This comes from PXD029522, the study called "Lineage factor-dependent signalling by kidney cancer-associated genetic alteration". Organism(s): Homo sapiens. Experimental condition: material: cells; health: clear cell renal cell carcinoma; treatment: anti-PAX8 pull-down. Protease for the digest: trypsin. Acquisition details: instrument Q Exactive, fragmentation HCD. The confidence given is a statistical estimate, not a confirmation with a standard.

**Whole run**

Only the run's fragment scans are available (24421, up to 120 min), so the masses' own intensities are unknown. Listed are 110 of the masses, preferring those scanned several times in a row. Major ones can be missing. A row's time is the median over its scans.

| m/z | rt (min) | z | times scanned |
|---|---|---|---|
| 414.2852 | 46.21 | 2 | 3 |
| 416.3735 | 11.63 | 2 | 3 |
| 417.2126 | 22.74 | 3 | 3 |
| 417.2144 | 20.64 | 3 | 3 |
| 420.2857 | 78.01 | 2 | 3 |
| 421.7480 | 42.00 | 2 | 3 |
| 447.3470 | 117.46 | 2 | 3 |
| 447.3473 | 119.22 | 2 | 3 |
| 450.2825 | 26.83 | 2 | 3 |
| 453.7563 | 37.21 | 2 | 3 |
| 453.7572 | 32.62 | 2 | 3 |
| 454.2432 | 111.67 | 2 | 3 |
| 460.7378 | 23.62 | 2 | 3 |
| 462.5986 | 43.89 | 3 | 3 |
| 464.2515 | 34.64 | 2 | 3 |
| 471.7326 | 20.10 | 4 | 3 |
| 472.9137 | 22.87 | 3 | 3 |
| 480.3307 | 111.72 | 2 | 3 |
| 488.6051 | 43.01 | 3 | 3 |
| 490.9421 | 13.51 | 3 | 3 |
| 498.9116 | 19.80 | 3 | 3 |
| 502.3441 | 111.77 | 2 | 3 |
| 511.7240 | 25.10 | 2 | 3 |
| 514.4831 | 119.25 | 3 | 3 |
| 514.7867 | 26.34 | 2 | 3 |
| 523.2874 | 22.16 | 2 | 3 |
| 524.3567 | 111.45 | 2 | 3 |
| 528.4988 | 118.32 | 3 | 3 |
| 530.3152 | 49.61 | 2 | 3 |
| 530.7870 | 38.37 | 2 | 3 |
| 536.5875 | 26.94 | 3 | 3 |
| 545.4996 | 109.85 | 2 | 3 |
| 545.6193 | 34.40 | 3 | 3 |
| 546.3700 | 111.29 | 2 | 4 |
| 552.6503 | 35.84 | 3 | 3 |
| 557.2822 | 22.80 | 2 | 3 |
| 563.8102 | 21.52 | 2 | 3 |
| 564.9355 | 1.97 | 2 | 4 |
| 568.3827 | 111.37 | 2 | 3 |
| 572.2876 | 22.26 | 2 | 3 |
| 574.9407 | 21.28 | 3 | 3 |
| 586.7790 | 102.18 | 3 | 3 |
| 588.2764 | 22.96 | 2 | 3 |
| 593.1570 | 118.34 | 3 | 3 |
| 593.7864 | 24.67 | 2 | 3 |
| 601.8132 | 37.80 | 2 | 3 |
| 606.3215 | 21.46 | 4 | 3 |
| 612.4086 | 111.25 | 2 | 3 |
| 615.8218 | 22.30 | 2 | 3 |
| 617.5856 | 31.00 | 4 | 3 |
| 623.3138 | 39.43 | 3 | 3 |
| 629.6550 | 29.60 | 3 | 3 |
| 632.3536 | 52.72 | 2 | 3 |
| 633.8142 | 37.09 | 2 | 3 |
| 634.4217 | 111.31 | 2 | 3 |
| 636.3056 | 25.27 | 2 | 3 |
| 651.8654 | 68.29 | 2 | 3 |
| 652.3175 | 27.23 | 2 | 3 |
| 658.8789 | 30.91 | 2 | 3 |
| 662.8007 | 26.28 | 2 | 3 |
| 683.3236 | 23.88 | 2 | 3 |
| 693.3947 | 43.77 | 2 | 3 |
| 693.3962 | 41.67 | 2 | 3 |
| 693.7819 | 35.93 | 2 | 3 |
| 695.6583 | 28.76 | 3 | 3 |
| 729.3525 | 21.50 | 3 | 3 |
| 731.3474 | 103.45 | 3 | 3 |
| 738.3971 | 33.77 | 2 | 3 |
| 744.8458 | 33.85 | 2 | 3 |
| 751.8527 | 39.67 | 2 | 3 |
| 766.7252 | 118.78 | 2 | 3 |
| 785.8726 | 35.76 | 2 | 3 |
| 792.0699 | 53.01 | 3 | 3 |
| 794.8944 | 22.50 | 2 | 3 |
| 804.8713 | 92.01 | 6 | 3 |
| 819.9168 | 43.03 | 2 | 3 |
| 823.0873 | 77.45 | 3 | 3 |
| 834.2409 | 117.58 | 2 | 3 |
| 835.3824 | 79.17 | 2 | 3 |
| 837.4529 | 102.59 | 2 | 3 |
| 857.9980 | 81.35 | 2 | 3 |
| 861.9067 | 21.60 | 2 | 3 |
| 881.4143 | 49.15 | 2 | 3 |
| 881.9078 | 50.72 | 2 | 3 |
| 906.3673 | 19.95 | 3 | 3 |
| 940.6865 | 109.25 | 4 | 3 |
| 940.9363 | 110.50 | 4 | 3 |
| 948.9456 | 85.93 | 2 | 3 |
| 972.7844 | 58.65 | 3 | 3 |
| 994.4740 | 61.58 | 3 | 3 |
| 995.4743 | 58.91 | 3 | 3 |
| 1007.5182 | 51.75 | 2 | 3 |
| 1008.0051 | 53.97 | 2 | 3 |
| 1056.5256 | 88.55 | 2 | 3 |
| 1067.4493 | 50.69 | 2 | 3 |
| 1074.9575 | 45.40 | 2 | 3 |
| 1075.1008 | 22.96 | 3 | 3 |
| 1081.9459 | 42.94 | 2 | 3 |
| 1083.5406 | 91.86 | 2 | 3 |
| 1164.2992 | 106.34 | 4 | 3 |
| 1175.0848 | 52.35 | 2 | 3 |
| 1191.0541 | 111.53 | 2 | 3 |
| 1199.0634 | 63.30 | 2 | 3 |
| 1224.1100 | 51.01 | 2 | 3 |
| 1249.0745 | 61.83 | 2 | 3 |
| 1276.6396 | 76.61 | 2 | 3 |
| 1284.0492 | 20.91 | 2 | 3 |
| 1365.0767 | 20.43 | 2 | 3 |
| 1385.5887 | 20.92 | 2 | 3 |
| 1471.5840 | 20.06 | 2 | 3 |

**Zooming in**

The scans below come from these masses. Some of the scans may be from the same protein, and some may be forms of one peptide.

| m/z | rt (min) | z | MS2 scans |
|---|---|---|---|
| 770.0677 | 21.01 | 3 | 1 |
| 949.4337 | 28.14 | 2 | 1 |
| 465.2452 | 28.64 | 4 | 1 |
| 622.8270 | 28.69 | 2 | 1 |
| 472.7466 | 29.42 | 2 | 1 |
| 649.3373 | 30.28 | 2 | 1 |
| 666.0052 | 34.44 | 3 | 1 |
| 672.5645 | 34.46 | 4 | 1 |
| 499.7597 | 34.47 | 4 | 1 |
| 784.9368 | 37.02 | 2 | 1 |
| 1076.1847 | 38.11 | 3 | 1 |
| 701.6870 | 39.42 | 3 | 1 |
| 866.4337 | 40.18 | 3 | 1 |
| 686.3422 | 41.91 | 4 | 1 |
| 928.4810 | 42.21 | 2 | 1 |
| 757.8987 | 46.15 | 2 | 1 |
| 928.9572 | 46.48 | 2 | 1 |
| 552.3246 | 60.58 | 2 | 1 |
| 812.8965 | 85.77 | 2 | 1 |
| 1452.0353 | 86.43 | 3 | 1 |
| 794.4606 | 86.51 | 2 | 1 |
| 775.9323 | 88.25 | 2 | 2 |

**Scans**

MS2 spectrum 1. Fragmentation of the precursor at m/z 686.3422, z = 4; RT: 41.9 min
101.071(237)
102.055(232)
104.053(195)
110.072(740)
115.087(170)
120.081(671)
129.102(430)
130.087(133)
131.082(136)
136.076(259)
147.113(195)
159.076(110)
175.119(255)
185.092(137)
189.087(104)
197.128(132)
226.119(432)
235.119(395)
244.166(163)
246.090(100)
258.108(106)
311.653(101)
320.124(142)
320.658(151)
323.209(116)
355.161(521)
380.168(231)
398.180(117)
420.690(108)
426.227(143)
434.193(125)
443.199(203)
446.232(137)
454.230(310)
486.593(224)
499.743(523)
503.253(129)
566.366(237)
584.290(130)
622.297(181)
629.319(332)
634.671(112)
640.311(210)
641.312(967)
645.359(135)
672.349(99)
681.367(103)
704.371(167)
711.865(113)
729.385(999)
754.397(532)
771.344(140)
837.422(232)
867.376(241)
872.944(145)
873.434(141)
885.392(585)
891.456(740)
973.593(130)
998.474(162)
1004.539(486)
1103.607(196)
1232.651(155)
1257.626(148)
Candidate: HPYK[+114.0317]MNLASEPQEVLHIGSAHNR
How sure: fairly high
Identified fragments:
101.071 immonium Q
102.055 immonium E
104.053 immonium M
110.072 immonium H
131.082 AS-28 internal
136.076 immonium Y
159.076 AS internal
175.119 y1
226.119 PQ internal
235.119 b2
246.090 MN internal
258.108 QE internal
311.653 b4-18^2
320.658 b4^2
355.161 EPQ internal
380.168 b3-18
398.180 b3
434.193 b6-18^2
443.199 b6^2
446.232 y8^2
454.230 PQEV internal
486.593 y13^3
499.743 b7^2
503.253 PYK[+114.0317] internal
584.290 y5
622.297 b4-18
640.311 b4
641.312 y6
672.349 y12-17^2
704.371 PQEVLH internal
729.385 y13^2
754.397 y7
771.344 b5
837.422 y15^2
867.376 b6-18
872.944 y16^2
885.392 b6
891.456 y8
998.474 b7
1004.539 y9
1103.607 y10
1232.651 y11

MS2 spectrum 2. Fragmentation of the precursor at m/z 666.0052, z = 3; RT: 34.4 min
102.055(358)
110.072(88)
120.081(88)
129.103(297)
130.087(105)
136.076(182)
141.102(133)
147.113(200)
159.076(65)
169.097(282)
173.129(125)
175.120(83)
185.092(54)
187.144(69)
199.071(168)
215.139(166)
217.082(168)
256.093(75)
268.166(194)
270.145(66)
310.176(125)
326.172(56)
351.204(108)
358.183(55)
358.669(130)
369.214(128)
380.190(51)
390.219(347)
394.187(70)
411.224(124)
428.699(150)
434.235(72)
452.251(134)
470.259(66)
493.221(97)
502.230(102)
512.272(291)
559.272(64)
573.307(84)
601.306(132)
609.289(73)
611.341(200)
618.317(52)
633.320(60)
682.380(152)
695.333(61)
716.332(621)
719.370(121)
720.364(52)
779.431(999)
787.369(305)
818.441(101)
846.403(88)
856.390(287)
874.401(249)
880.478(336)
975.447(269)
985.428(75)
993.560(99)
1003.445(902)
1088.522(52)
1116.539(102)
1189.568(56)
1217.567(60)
Candidate: SEHK[+114.0317]VWSPLVTEEGKR
How sure: very low
Identified fragments:
102.055 immonium E
110.072 immonium H
175.120 y1
199.071 b2-18
217.082 b2
618.317 y5
695.333 b5
719.370 y6
818.441 y7

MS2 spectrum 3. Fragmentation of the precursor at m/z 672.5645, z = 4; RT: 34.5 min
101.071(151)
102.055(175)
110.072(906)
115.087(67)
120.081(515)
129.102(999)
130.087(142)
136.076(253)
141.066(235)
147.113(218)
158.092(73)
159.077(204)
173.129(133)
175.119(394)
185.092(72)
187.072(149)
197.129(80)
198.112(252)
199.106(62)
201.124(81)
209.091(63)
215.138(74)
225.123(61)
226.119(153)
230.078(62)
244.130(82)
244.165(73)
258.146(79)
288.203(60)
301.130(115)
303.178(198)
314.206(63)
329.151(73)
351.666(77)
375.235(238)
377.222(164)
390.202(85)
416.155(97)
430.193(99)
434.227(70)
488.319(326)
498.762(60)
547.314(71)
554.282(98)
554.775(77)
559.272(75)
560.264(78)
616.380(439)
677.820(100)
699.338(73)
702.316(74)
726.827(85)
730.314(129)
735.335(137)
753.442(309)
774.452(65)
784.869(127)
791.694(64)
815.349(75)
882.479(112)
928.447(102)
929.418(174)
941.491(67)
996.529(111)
Candidate: ADKDYHFK[+114.0317]VDNDENEHQLSLR
How sure: fairly high
Identified fragments:
101.071 immonium Q
102.055 immonium E
110.072 immonium H
120.081 immonium F
136.076 immonium Y
158.092 y1-17
159.077 a2
173.129 LS-28 internal
175.119 y1
187.072 b2
201.124 LS internal
230.078 DN internal
244.130 DK internal
288.203 y2
301.130 YH internal
314.206 LSL internal
375.235 y3
377.222 y6^2
390.202 FK[+114.0317] internal
416.155 DYH internal
430.193 b4
488.319 y4
498.762 y8^2
554.282 y9-18^2
554.775 y9-17^2
560.264 b8^2
616.380 y5
677.820 y11^2
702.316 a6
726.827 y12-17^2
730.314 b6
735.335 y12^2
753.442 y6
784.869 y13^2
791.694 y18^3
882.479 y7
996.529 y8

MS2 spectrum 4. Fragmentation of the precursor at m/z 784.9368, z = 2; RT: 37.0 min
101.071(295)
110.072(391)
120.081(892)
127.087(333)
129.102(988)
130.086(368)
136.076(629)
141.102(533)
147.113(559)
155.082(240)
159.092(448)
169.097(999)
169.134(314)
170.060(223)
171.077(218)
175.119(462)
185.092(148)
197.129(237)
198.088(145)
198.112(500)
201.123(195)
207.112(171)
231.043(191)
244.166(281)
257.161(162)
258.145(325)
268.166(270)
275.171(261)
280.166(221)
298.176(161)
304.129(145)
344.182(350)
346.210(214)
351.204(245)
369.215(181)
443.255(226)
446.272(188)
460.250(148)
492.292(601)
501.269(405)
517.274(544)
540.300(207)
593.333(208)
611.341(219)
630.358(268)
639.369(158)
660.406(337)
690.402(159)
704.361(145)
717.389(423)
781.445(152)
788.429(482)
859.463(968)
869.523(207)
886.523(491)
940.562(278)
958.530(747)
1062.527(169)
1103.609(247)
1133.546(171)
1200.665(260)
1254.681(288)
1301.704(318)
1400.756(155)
Candidate: APVTK[+114.0317]VAASIGNAQK
How sure: fairly high
Identified fragments:
101.071 immonium Q
129.102 y1-18
130.086 y1-17
141.102 a2
147.113 y1
169.097 b2
169.134 PV-28 internal
197.129 PV internal
201.123 VT internal
257.161 y2-18
258.145 y2-17
268.166 b3
275.171 y2
280.166 PVT-18 internal
298.176 PVT internal
344.182 TK[+114.0317] internal
346.210 y3
351.204 b4-18
369.215 b4
460.250 y4
517.274 y5
540.300 PVTK[+114.0317] internal
593.333 b5-18
611.341 b5
630.358 y6
639.369 PVTK[+114.0317]V internal
717.389 y7
781.445 b7
788.429 y8
859.463 y9
958.530 y10
1200.665 y11
1301.704 y12

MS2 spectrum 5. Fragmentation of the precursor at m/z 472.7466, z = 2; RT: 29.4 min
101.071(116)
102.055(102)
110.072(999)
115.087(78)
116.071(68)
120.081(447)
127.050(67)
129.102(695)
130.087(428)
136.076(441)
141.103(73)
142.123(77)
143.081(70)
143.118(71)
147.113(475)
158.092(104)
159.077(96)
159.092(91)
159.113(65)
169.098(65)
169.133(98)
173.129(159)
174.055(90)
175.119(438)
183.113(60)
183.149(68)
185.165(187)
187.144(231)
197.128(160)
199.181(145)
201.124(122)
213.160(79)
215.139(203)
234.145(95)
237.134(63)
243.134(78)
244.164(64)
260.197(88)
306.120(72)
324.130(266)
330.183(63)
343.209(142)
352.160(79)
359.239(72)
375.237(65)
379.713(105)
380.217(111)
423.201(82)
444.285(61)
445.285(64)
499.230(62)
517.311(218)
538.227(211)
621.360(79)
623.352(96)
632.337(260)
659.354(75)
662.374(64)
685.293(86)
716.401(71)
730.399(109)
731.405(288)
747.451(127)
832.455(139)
Candidate: DAHVDFLK
How sure: high
Identified fragments:
110.072 immonium H
120.081 immonium F
129.102 y1-18
130.087 y1-17
147.113 y1
159.077 a2
260.197 y2
306.120 b3-18
324.130 b3
352.160 HVD internal
379.713 y6^2
423.201 b4
499.230 HVDF internal
538.227 b5
621.360 y5
685.293 b6

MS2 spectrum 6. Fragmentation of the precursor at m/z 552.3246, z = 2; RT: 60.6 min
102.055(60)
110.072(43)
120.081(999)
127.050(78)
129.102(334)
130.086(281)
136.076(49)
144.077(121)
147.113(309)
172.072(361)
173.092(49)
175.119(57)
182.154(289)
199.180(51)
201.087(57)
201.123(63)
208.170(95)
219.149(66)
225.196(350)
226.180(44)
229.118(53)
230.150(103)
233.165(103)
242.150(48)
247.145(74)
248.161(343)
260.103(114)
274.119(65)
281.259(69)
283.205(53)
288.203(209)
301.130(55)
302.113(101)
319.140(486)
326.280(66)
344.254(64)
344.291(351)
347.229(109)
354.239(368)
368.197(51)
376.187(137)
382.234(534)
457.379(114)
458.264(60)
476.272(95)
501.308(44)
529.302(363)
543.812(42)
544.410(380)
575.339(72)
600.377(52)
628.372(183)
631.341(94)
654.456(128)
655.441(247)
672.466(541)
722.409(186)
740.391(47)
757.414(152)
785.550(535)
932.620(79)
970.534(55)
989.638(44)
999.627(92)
Candidate: KLSAEVESLK
How sure: fairly high
Identified fragments:
102.055 immonium E
129.102 y1-18
130.086 y1-17
147.113 y1
347.229 y3
458.264 y4-18
476.272 y4
529.302 b5
543.812 p-17^2
575.339 y5
600.377 a6
628.372 b6
740.391 b7-17
757.414 b7

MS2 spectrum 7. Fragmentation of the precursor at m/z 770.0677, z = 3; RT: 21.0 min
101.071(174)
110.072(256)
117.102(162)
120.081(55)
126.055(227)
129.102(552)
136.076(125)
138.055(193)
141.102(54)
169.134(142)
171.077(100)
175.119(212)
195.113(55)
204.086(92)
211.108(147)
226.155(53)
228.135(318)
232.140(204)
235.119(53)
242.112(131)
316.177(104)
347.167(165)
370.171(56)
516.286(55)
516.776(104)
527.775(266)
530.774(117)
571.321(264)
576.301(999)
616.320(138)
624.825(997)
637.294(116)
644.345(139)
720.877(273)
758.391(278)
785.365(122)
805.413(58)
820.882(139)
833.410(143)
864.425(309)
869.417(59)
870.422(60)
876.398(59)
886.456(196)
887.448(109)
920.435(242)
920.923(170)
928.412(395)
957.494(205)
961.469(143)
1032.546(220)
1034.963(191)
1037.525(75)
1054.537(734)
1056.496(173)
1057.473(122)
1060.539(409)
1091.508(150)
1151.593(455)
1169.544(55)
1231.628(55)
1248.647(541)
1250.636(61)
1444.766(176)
Candidate: VQEK[+114.0317]QHPVPPPAQNQNQVR
How sure: fairly high
Identified fragments:
101.071 immonium Q
110.072 immonium H
175.119 y1
195.113 PP internal
211.108 b2-17
228.135 b2
235.119 HP internal
516.286 y4
527.775 y9^2
530.774 b8^2
576.301 y10^2
616.320 y11-17^2
624.825 y11^2
637.294 EK[+114.0317]QH internal
644.345 y5
758.391 y6
864.425 b6
869.417 y7-17
870.422 y7-17 13C
886.456 y7
957.494 y8
961.469 b7
1032.546 a8
1037.525 y9-17
1054.537 y9
1060.539 b8
1151.593 y10
1231.628 y11-17
1248.647 y11
1444.766 y13

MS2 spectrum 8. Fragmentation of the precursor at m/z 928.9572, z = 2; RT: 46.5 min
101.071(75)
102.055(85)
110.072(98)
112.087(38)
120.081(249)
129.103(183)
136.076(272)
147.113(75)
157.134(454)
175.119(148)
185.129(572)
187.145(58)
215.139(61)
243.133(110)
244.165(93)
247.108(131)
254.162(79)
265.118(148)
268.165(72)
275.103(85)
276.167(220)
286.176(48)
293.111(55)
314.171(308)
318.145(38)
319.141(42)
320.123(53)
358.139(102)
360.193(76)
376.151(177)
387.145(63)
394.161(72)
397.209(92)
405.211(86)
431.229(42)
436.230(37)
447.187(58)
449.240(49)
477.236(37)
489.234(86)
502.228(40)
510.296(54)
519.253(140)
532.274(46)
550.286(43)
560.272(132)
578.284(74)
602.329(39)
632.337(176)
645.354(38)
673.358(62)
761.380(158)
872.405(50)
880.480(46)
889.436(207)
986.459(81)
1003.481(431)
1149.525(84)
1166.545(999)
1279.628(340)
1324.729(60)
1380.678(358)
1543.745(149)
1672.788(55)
Candidate: ALEYTIYNQELNETR
How sure: high
Identified fragments:
101.071 immonium Q
102.055 immonium E
112.087 immonium R-17
136.076 immonium Y
157.134 a2
175.119 y1
185.129 b2
187.145 TI-28 internal
215.139 TI internal
243.133 LE internal
247.108 YT-18 internal
265.118 YT internal
275.103 EY-18 internal
276.167 y2
286.176 a3
293.111 EY internal
314.171 b3
376.151 EYT-18 internal
394.161 EYT internal
405.211 y3
449.240 a4
477.236 b4
502.228 y4-17
519.253 y4
550.286 a5
560.272 b5-18
578.284 b5
632.337 y5
673.358 b6-18
761.380 y6
872.405 y7-17
889.436 y7
986.459 y8-17
1003.481 y8
1149.525 y9-17
1166.545 y9
1279.628 y10
1380.678 y11
1543.745 y12
1672.788 y13

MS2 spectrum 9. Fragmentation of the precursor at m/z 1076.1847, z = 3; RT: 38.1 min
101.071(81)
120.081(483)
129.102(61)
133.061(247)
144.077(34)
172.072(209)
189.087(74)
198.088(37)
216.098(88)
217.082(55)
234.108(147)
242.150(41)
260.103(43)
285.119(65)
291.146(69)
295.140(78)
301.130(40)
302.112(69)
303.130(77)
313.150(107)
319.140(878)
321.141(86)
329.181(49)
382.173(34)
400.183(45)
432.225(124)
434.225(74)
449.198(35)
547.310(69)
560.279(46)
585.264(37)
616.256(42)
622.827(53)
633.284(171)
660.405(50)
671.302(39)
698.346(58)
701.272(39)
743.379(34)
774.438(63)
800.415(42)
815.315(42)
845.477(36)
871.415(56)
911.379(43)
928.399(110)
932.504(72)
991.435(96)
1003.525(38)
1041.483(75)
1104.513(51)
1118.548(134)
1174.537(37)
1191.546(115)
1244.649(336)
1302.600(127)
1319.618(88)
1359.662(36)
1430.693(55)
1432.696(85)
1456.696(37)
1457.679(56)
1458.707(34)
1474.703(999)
Candidate: EVTEITEIEEEYEISKHAQRESSSSASR selected as M+2
How sure: low
Identified fragments:
101.071 immonium Q
871.415 y16-18^2
1302.600 b11
1359.662 b23^2
1430.693 y13

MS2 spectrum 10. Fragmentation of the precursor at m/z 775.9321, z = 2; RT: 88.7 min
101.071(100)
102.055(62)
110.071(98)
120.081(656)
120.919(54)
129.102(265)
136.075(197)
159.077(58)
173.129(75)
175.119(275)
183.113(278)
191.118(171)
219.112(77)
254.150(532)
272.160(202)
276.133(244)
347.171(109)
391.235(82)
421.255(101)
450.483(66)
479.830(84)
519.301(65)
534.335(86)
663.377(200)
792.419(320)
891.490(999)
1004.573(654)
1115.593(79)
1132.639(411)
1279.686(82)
Candidate: LSAFQIVEELFVR
How sure: high
Identified fragments:
101.071 immonium Q
102.055 immonium E
120.081 immonium F
159.077 SA internal
173.129 a2
175.119 y1
183.113 b2-18
191.118 AF-28 internal
219.112 AF internal
254.150 b3-18
272.160 b3
276.133 FQ internal
347.171 AFQ internal
421.255 y3
534.335 y4
663.377 y5
792.419 y6
891.490 y7
1004.573 y8
1115.593 y9-17
1132.639 y9
1279.686 y10

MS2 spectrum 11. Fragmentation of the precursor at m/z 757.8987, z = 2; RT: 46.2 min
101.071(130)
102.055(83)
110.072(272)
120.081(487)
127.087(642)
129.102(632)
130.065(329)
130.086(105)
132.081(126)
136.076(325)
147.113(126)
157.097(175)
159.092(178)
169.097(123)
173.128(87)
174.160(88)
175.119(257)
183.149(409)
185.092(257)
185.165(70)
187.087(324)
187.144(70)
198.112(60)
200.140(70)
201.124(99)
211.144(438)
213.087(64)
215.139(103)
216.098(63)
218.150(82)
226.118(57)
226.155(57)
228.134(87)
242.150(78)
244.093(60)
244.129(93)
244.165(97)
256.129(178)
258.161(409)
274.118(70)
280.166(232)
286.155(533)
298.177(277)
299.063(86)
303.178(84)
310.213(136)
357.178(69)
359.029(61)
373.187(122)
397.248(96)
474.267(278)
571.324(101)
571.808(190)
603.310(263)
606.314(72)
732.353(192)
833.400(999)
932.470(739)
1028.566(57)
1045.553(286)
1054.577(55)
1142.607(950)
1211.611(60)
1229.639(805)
Candidate: VWSPLVTEEGK[+114.0317]R
How sure: fairly high
Identified fragments:
102.055 immonium E
157.097 SP-28 internal
159.092 immonium W
173.128 VT-28 internal
175.119 y1
183.149 PL-28 internal
185.092 SP internal
201.124 VT internal
211.144 PL internal
258.161 a2
274.118 WS internal
280.166 SPL-18 internal
286.155 b2
298.177 SPL internal
310.213 PLV internal
373.187 b3
397.248 SPLV internal
474.267 y3
571.808 y9^2
603.310 y4
606.314 y10-18^2
732.353 y5
833.400 y6
932.470 y7
1045.553 y8
1142.607 y9
1229.639 y10

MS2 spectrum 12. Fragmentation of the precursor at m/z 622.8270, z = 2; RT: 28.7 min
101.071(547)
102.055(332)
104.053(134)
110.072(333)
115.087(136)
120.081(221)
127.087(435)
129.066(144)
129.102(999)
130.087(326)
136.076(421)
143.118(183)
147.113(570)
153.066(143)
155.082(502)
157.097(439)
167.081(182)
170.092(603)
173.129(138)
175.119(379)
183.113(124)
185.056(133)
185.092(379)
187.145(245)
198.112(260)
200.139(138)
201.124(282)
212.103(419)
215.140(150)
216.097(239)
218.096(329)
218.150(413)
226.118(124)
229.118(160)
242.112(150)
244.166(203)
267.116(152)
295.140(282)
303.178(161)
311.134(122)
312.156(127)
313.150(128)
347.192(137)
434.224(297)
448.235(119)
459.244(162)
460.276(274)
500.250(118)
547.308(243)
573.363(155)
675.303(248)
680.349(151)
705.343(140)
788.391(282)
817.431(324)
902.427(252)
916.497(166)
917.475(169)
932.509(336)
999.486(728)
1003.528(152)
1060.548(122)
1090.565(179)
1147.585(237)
Candidate: GPSSVEDIK[+114.0317]AK
How sure: fairly high
Identified fragments:
102.055 immonium E
127.087 a2
129.102 y1-18
130.087 y1-17
147.113 y1
155.082 b2
200.139 y2-18
201.124 y2-17
218.150 y2
242.112 b3
311.134 b4-18
460.276 y3
573.363 y4
817.431 y6
916.497 y7
1003.528 y8
1090.565 y9

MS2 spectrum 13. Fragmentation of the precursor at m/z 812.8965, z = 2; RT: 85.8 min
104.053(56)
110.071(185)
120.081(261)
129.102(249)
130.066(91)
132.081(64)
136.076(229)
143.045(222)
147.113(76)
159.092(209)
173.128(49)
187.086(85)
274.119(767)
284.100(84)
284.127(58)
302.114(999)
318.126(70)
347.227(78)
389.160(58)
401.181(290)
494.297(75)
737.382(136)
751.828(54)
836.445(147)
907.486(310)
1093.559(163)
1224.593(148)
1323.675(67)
Candidate: DWVMWAVNEFSLK
How sure: high
Identified fragments:
104.053 immonium M
120.081 immonium F
129.102 y1-18
147.113 y1
159.092 immonium W
274.119 a2
284.100 b2-18
302.114 b2
318.126 MW internal
347.227 y3
389.160 MWA internal
401.181 b3
494.297 y4
737.382 y6
836.445 y7
907.486 y8
1093.559 y9
1224.593 y10
1323.675 y11

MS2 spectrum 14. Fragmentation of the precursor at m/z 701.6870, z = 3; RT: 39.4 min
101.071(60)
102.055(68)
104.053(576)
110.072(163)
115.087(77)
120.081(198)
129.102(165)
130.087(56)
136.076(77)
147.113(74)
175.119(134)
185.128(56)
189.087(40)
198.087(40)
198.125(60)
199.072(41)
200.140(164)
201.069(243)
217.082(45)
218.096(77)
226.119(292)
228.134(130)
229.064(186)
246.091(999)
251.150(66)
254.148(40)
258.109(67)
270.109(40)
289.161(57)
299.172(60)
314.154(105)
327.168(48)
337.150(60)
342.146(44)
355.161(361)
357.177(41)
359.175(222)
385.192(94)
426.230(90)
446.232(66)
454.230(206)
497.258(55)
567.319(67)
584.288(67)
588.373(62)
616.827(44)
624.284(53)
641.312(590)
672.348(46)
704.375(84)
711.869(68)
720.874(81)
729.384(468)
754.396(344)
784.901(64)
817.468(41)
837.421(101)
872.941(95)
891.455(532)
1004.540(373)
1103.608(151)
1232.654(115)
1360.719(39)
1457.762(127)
Relative to scan 1, this peptide measures about 639.30 Da lighter. The peaks in common include scan 1's y8, y8^2, y9, y10, y11, y13^2, y15^2 and y16^2. Moved by the same mass: that scan's b6 to 246.091 (b2 here), b7 to 359.175 (b3 here).
Candidate: MNLASEPQEVLHIGSAHNR
How sure: high
Identified fragments:
101.071 immonium Q
102.055 immonium E
104.053 immonium M
110.072 immonium H
175.119 y1
185.128 LA internal
189.087 SE-28 internal
198.125 PQ-28 internal
199.072 SE-18 internal
200.140 NL-28 internal
217.082 SE internal
218.096 a2
226.119 PQ internal
228.134 NL internal
229.064 b2-17
246.091 b2
251.150 LH internal
258.109 QE internal
289.161 y2
299.172 NLA internal
337.150 EPQ-18 internal
342.146 b3-17
355.161 EPQ internal
357.177 QEV internal
359.175 b3
446.232 y8^2
454.230 PQEV internal
497.258 y4
584.288 y5
616.827 y11^2
624.284 y6-17
641.312 y6
672.348 y12-17^2
704.375 PQEVLH internal
720.874 y13-17^2
729.384 y13^2
754.396 y7
784.901 y14-18^2
837.421 y15^2
872.941 y16^2
891.455 y8
1004.540 y9
1103.608 y10
1232.654 y11
1360.719 y12
1457.762 y13

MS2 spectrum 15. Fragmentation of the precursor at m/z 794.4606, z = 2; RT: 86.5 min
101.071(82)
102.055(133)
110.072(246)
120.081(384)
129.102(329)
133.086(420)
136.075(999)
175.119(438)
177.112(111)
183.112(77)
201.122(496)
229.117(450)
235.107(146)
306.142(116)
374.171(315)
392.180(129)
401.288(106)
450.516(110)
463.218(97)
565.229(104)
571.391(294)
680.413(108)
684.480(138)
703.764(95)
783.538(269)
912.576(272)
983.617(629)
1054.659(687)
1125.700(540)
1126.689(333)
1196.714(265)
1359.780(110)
Candidate: EVYAAAAEVLGLILR
How sure: high
Identified fragments:
102.055 a1
136.075 immonium Y
175.119 y1
201.122 a2
229.117 b2
235.107 YA internal
306.142 YAA internal
374.171 b3-18
392.180 b3
401.288 y3
463.218 b4
571.391 y5
680.413 y13^2
684.480 y6
783.538 y7
912.576 y8
983.617 y9
1054.659 y10
1125.700 y11
1196.714 y12
1359.780 y13

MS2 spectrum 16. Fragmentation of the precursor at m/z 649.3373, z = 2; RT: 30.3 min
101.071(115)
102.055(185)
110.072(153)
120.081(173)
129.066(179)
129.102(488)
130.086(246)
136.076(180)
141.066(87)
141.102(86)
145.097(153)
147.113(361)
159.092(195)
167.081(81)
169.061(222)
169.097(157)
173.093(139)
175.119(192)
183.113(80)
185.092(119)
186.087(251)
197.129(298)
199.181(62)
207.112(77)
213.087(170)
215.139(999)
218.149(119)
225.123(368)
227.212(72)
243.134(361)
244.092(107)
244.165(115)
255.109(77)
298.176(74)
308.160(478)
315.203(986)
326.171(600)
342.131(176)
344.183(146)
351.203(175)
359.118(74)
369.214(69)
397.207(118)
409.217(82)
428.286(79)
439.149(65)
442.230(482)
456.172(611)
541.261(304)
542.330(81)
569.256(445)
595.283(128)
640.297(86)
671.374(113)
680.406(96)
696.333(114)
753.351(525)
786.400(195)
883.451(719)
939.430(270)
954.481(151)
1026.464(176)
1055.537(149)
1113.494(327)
Candidate: ELTAPDENIPAK
How sure: high
Identified fragments:
102.055 a1
129.102 y1-18
130.086 y1-17
141.102 AP-28 internal
145.097 TA-28 internal
147.113 y1
169.097 AP internal
173.093 TA internal
185.092 PD-28 internal
213.087 PD internal
215.139 a2
218.149 y2
225.123 b2-18
243.134 b2
244.092 EN internal
298.176 y3-17
315.203 y3
326.171 b3-18
342.131 PDE internal
344.183 b3
359.118 DEN internal
397.207 b4-18
428.286 y4
442.230 y8^2
456.172 PDEN internal
542.330 y5
569.256 PDENI internal
671.374 y6
786.400 y7
883.451 y8
954.481 y9
1055.537 y10

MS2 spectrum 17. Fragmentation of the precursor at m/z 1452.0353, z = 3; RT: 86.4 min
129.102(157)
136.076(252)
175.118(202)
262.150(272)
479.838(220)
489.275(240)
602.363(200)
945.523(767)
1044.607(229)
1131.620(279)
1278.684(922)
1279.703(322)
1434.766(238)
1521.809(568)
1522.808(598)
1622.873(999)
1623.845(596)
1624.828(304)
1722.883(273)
Candidate: TGMGSDQEDSKPITLDTTDFQESFVTSGVFSVTELIQVSR selected as M+2
How sure: fairly high
Identified fragments:
175.118 y1
262.150 y2
489.275 y4
602.363 y5
945.523 y8
1044.607 y9
1131.620 y10
1278.684 y11
1434.766 y13
1521.809 y14
1522.808 y14 13C
1622.873 y15

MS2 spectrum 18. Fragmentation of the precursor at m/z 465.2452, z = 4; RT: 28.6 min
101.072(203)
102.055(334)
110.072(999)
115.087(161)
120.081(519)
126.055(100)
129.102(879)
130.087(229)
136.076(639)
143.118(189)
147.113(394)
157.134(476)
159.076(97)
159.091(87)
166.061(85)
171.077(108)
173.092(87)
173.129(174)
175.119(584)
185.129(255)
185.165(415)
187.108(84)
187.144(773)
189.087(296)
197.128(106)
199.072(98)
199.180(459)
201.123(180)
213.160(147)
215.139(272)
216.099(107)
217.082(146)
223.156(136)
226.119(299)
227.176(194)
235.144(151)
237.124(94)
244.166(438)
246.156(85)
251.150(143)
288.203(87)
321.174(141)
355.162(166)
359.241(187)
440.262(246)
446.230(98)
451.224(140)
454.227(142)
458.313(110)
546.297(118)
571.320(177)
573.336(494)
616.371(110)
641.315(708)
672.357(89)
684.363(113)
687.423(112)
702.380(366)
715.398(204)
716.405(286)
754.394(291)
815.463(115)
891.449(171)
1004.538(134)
Against scan 14, this peptide measures about 245.09 Da lighter. Recurring here: scan 14's y1, y6, y7, y8, y8^2 and y9.
Candidate: LASEPQEVLHIGSAHNR
How sure: fairly high
Identified fragments:
101.072 immonium Q
102.055 immonium E
110.072 immonium H
157.134 a2
175.119 y1
185.129 b2
216.099 GSA internal
244.166 a3
355.162 EPQ internal
446.230 y8^2
454.227 PQEV internal
641.315 y6
672.357 b13-18^2
754.394 y7
891.449 y8
1004.538 y9

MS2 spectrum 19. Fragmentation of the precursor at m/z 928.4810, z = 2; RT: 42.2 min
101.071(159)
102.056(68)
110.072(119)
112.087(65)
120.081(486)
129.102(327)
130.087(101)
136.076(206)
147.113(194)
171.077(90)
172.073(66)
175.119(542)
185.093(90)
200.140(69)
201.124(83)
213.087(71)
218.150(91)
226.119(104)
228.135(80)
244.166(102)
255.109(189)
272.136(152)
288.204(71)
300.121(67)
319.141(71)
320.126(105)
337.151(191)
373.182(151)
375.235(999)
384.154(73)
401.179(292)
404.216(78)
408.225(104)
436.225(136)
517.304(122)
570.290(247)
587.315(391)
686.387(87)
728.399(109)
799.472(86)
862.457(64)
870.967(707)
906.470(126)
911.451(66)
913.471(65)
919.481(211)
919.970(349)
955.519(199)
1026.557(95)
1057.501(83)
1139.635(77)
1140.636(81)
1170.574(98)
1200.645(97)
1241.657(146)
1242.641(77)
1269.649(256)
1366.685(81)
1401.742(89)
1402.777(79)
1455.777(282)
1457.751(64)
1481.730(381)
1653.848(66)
Candidate: DREPGTSNSLLVPDSLR
How sure: high
Identified fragments:
102.056 immonium E
112.087 immonium R-17
175.119 y1
185.093 PD-28 internal
201.124 SL internal
213.087 PD internal
255.109 b2-17
272.136 b2
288.204 y2
300.121 PDS internal
373.182 a3
375.235 y3
384.154 b3-17
401.179 b3
570.290 y5-17
587.315 y5
686.387 y6
728.399 y14^2
799.472 y7
862.457 y16-17^2
870.967 y16^2
919.481 p-18^2
919.970 p-17^2
1057.501 b10
1170.574 b11
1200.645 y11
1241.657 a12
1269.649 b12
1366.685 b13
1455.777 y14
1481.730 b14

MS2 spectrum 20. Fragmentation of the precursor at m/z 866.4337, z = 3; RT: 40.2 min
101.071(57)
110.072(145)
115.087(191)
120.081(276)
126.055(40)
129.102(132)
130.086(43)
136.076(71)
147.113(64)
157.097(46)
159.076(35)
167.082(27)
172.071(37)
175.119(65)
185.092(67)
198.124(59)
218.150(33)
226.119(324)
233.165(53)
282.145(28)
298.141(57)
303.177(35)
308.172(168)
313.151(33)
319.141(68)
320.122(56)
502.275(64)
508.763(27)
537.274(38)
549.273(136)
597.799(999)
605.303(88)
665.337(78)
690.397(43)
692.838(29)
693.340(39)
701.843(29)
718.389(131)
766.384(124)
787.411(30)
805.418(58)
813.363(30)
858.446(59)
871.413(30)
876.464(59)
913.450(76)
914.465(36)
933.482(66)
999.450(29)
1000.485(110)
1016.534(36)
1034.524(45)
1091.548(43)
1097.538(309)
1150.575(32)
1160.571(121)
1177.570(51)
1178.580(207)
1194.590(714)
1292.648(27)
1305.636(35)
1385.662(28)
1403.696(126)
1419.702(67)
Candidate: LGHPEALSAGTGSPQPPSFTYAQQR
How sure: high
Identified fragments:
101.071 immonium Q
110.072 immonium H
120.081 immonium F
136.076 immonium Y
157.097 SP-28 internal
159.076 SA internal
167.082 SP-18 internal
175.119 y1
185.092 SP internal
198.124 PQ-28 internal
226.119 PQ internal
282.145 PPS internal
298.141 PEA internal
303.177 y2
308.172 b3
313.151 SPQ internal
502.275 y4
508.763 b11-18^2
537.274 b12-18^2
549.273 y9^2
597.799 y10^2
605.303 b6
665.337 y5
690.397 a7
693.340 b15-18^2
701.843 y12-17^2
718.389 b7
766.384 y6
787.411 b8-18
805.418 b8
858.446 b9-18
876.464 b9
913.450 y7
933.482 b10
1000.485 y8
1034.524 b11
1091.548 b12
1097.538 y9
1160.571 b13-18
1177.570 y10-17
1178.580 b13
1194.590 y10
1403.696 b15
1419.702 y12

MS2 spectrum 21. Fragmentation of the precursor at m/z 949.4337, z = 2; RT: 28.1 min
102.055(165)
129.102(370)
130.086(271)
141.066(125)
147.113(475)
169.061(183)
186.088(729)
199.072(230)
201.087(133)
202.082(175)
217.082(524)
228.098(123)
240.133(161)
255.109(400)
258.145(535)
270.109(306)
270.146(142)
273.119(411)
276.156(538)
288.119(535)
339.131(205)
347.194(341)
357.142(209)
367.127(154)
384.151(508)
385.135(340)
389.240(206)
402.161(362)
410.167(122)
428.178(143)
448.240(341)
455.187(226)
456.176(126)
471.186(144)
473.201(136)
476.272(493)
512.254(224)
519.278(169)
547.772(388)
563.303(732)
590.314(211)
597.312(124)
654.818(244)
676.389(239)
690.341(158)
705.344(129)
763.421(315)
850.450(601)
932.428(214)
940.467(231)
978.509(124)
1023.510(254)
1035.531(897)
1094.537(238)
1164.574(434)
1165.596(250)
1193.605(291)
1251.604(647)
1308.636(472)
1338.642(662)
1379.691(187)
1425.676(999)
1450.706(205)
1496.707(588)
Candidate: ANSEASSSEGQSSLSSLEK
How sure: high
Identified fragments:
102.055 immonium E
129.102 y1-18
130.086 y1-17
147.113 y1
169.061 b2-17
186.088 b2
199.072 SE-18 internal
201.087 EA internal
202.082 NS internal
217.082 SE internal
255.109 b3-18
258.145 y2-18
270.109 SEA-18 internal
273.119 b3
276.156 y2
288.119 SEA internal
384.151 b4-18
385.135 b4-17
389.240 y3
402.161 b4
455.187 b5-18
456.176 b5-17
473.201 b5
476.272 y4
563.303 y5
676.389 y6
763.421 y7
850.450 y8
978.509 y9
1035.531 y10
1164.574 y11
1251.604 y12
1338.642 y13
1425.676 y14
1496.707 y15

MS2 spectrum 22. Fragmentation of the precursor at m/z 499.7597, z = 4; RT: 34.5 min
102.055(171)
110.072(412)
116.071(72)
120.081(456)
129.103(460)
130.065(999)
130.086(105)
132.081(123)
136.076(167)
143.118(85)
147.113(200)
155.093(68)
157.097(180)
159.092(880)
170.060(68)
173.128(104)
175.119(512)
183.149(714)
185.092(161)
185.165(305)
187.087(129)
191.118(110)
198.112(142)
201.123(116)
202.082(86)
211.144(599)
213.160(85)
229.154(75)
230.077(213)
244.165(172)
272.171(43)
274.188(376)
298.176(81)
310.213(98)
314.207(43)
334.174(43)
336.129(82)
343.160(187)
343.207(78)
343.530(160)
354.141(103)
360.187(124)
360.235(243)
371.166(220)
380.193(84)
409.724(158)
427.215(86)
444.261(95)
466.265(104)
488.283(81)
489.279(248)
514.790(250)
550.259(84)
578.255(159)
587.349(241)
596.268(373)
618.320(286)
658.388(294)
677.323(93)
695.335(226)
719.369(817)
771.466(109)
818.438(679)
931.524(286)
Candidate: SEHK[+114.0317]VWSPLVTEEGKR
How sure: fairly high
Identified fragments:
102.055 immonium E
110.072 immonium H
157.097 SP-28 internal
159.092 immonium W
173.128 VT-28 internal
175.119 y1
183.149 PL-28 internal
185.092 SP internal
185.165 LV-28 internal
201.123 VT internal
211.144 PL internal
213.160 LV internal
298.176 SPL internal
310.213 PLV internal
314.207 LVT internal
336.129 b3-18
343.207 y3-17
343.530 y9^3
354.141 b3
360.187 y6^2
360.235 y3
380.193 HK[+114.0317] internal
409.724 y7^2
466.265 y8^2
489.279 y4
514.790 y9^2
578.255 b4-18
596.268 b4
618.320 y5
677.323 b5-18
695.335 b5
719.369 y6
818.438 y7
931.524 y8

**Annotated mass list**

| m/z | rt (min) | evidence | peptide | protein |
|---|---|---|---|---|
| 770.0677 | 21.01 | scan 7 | VQEK[+114.0317]QHPVPPPAQNQNQVR | ZYX |
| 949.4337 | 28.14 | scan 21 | ANSEASSSEGQSSLSSLEK | AHDC1 |
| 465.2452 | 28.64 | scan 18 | LASEPQEVLHIGSAHNR | PDLIM1 |
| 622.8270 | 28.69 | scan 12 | GPSSVEDIK[+114.0317]AK | NPM1 |
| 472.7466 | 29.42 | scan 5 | DAHVDFLK | INTS13 |
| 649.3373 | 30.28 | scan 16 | ELTAPDENIPAK | TOP1 |
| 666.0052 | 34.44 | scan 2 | SEHK[+114.0317]VWSPLVTEEGKR (only a guess) | PDLIM1, if the peptide is right |
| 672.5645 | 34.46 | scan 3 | ADKDYHFK[+114.0317]VDNDENEHQLSLR | NPM1 |
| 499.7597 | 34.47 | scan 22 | SEHK[+114.0317]VWSPLVTEEGKR | PDLIM1 |
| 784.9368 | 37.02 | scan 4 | APVTK[+114.0317]VAASIGNAQK | PDLIM1 |
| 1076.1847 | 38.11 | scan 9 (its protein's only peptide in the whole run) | EVTEITEIEEEYEISKHAQRESSSSASR selected as M+2 (uncertain) | TTN (or a close relative), if the peptide is right (rests on one peptide) |
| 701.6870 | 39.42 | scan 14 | MNLASEPQEVLHIGSAHNR | PDLIM1 |
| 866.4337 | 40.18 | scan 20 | LGHPEALSAGTGSPQPPSFTYAQQR | ZYX |
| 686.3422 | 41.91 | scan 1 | HPYK[+114.0317]MNLASEPQEVLHIGSAHNR | PDLIM1 |
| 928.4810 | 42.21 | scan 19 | DREPGTSNSLLVPDSLR | TLE1 |
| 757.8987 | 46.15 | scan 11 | VWSPLVTEEGK[+114.0317]R | PDLIM1 |
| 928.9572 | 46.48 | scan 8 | ALEYTIYNQELNETR | SMC3 |
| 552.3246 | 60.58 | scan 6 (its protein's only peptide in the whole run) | KLSAEVESLK | CCDC18 (rests on one peptide) |
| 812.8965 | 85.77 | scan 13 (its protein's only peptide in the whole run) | DWVMWAVNEFSLK | ETS1 (rests on one peptide) |
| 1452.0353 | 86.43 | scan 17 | TGMGSDQEDSKPITLDTTDFQESFVTSGVFSVTELIQVSR selected as M+2 | NFIC |
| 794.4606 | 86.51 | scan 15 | EVYAAAAEVLGLILR | PRKDC |
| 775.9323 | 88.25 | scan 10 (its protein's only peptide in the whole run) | LSAFQIVEELFVR | UVSSA (rests on one peptide) |

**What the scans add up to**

- Scans 1, 4, 11, 14, 18 and 22: 6 peptides of PDZ and LIM domain protein 1 (PDLIM1, O00151). These scans cover residues 84-122 and 242-256 of its 329 residues. Scan 2 may belong here too.
- Scans 3 and 12: 2 peptides of Nucleophosmin (NPM1, P06748). These scans cover residues 25-45 and 240-250 of its 294 residues.
- Scans 7 and 20: 2 peptides of Zyxin (ZYX, Q15942). These scans cover residues 296-320 and 325-343 of its 572 residues.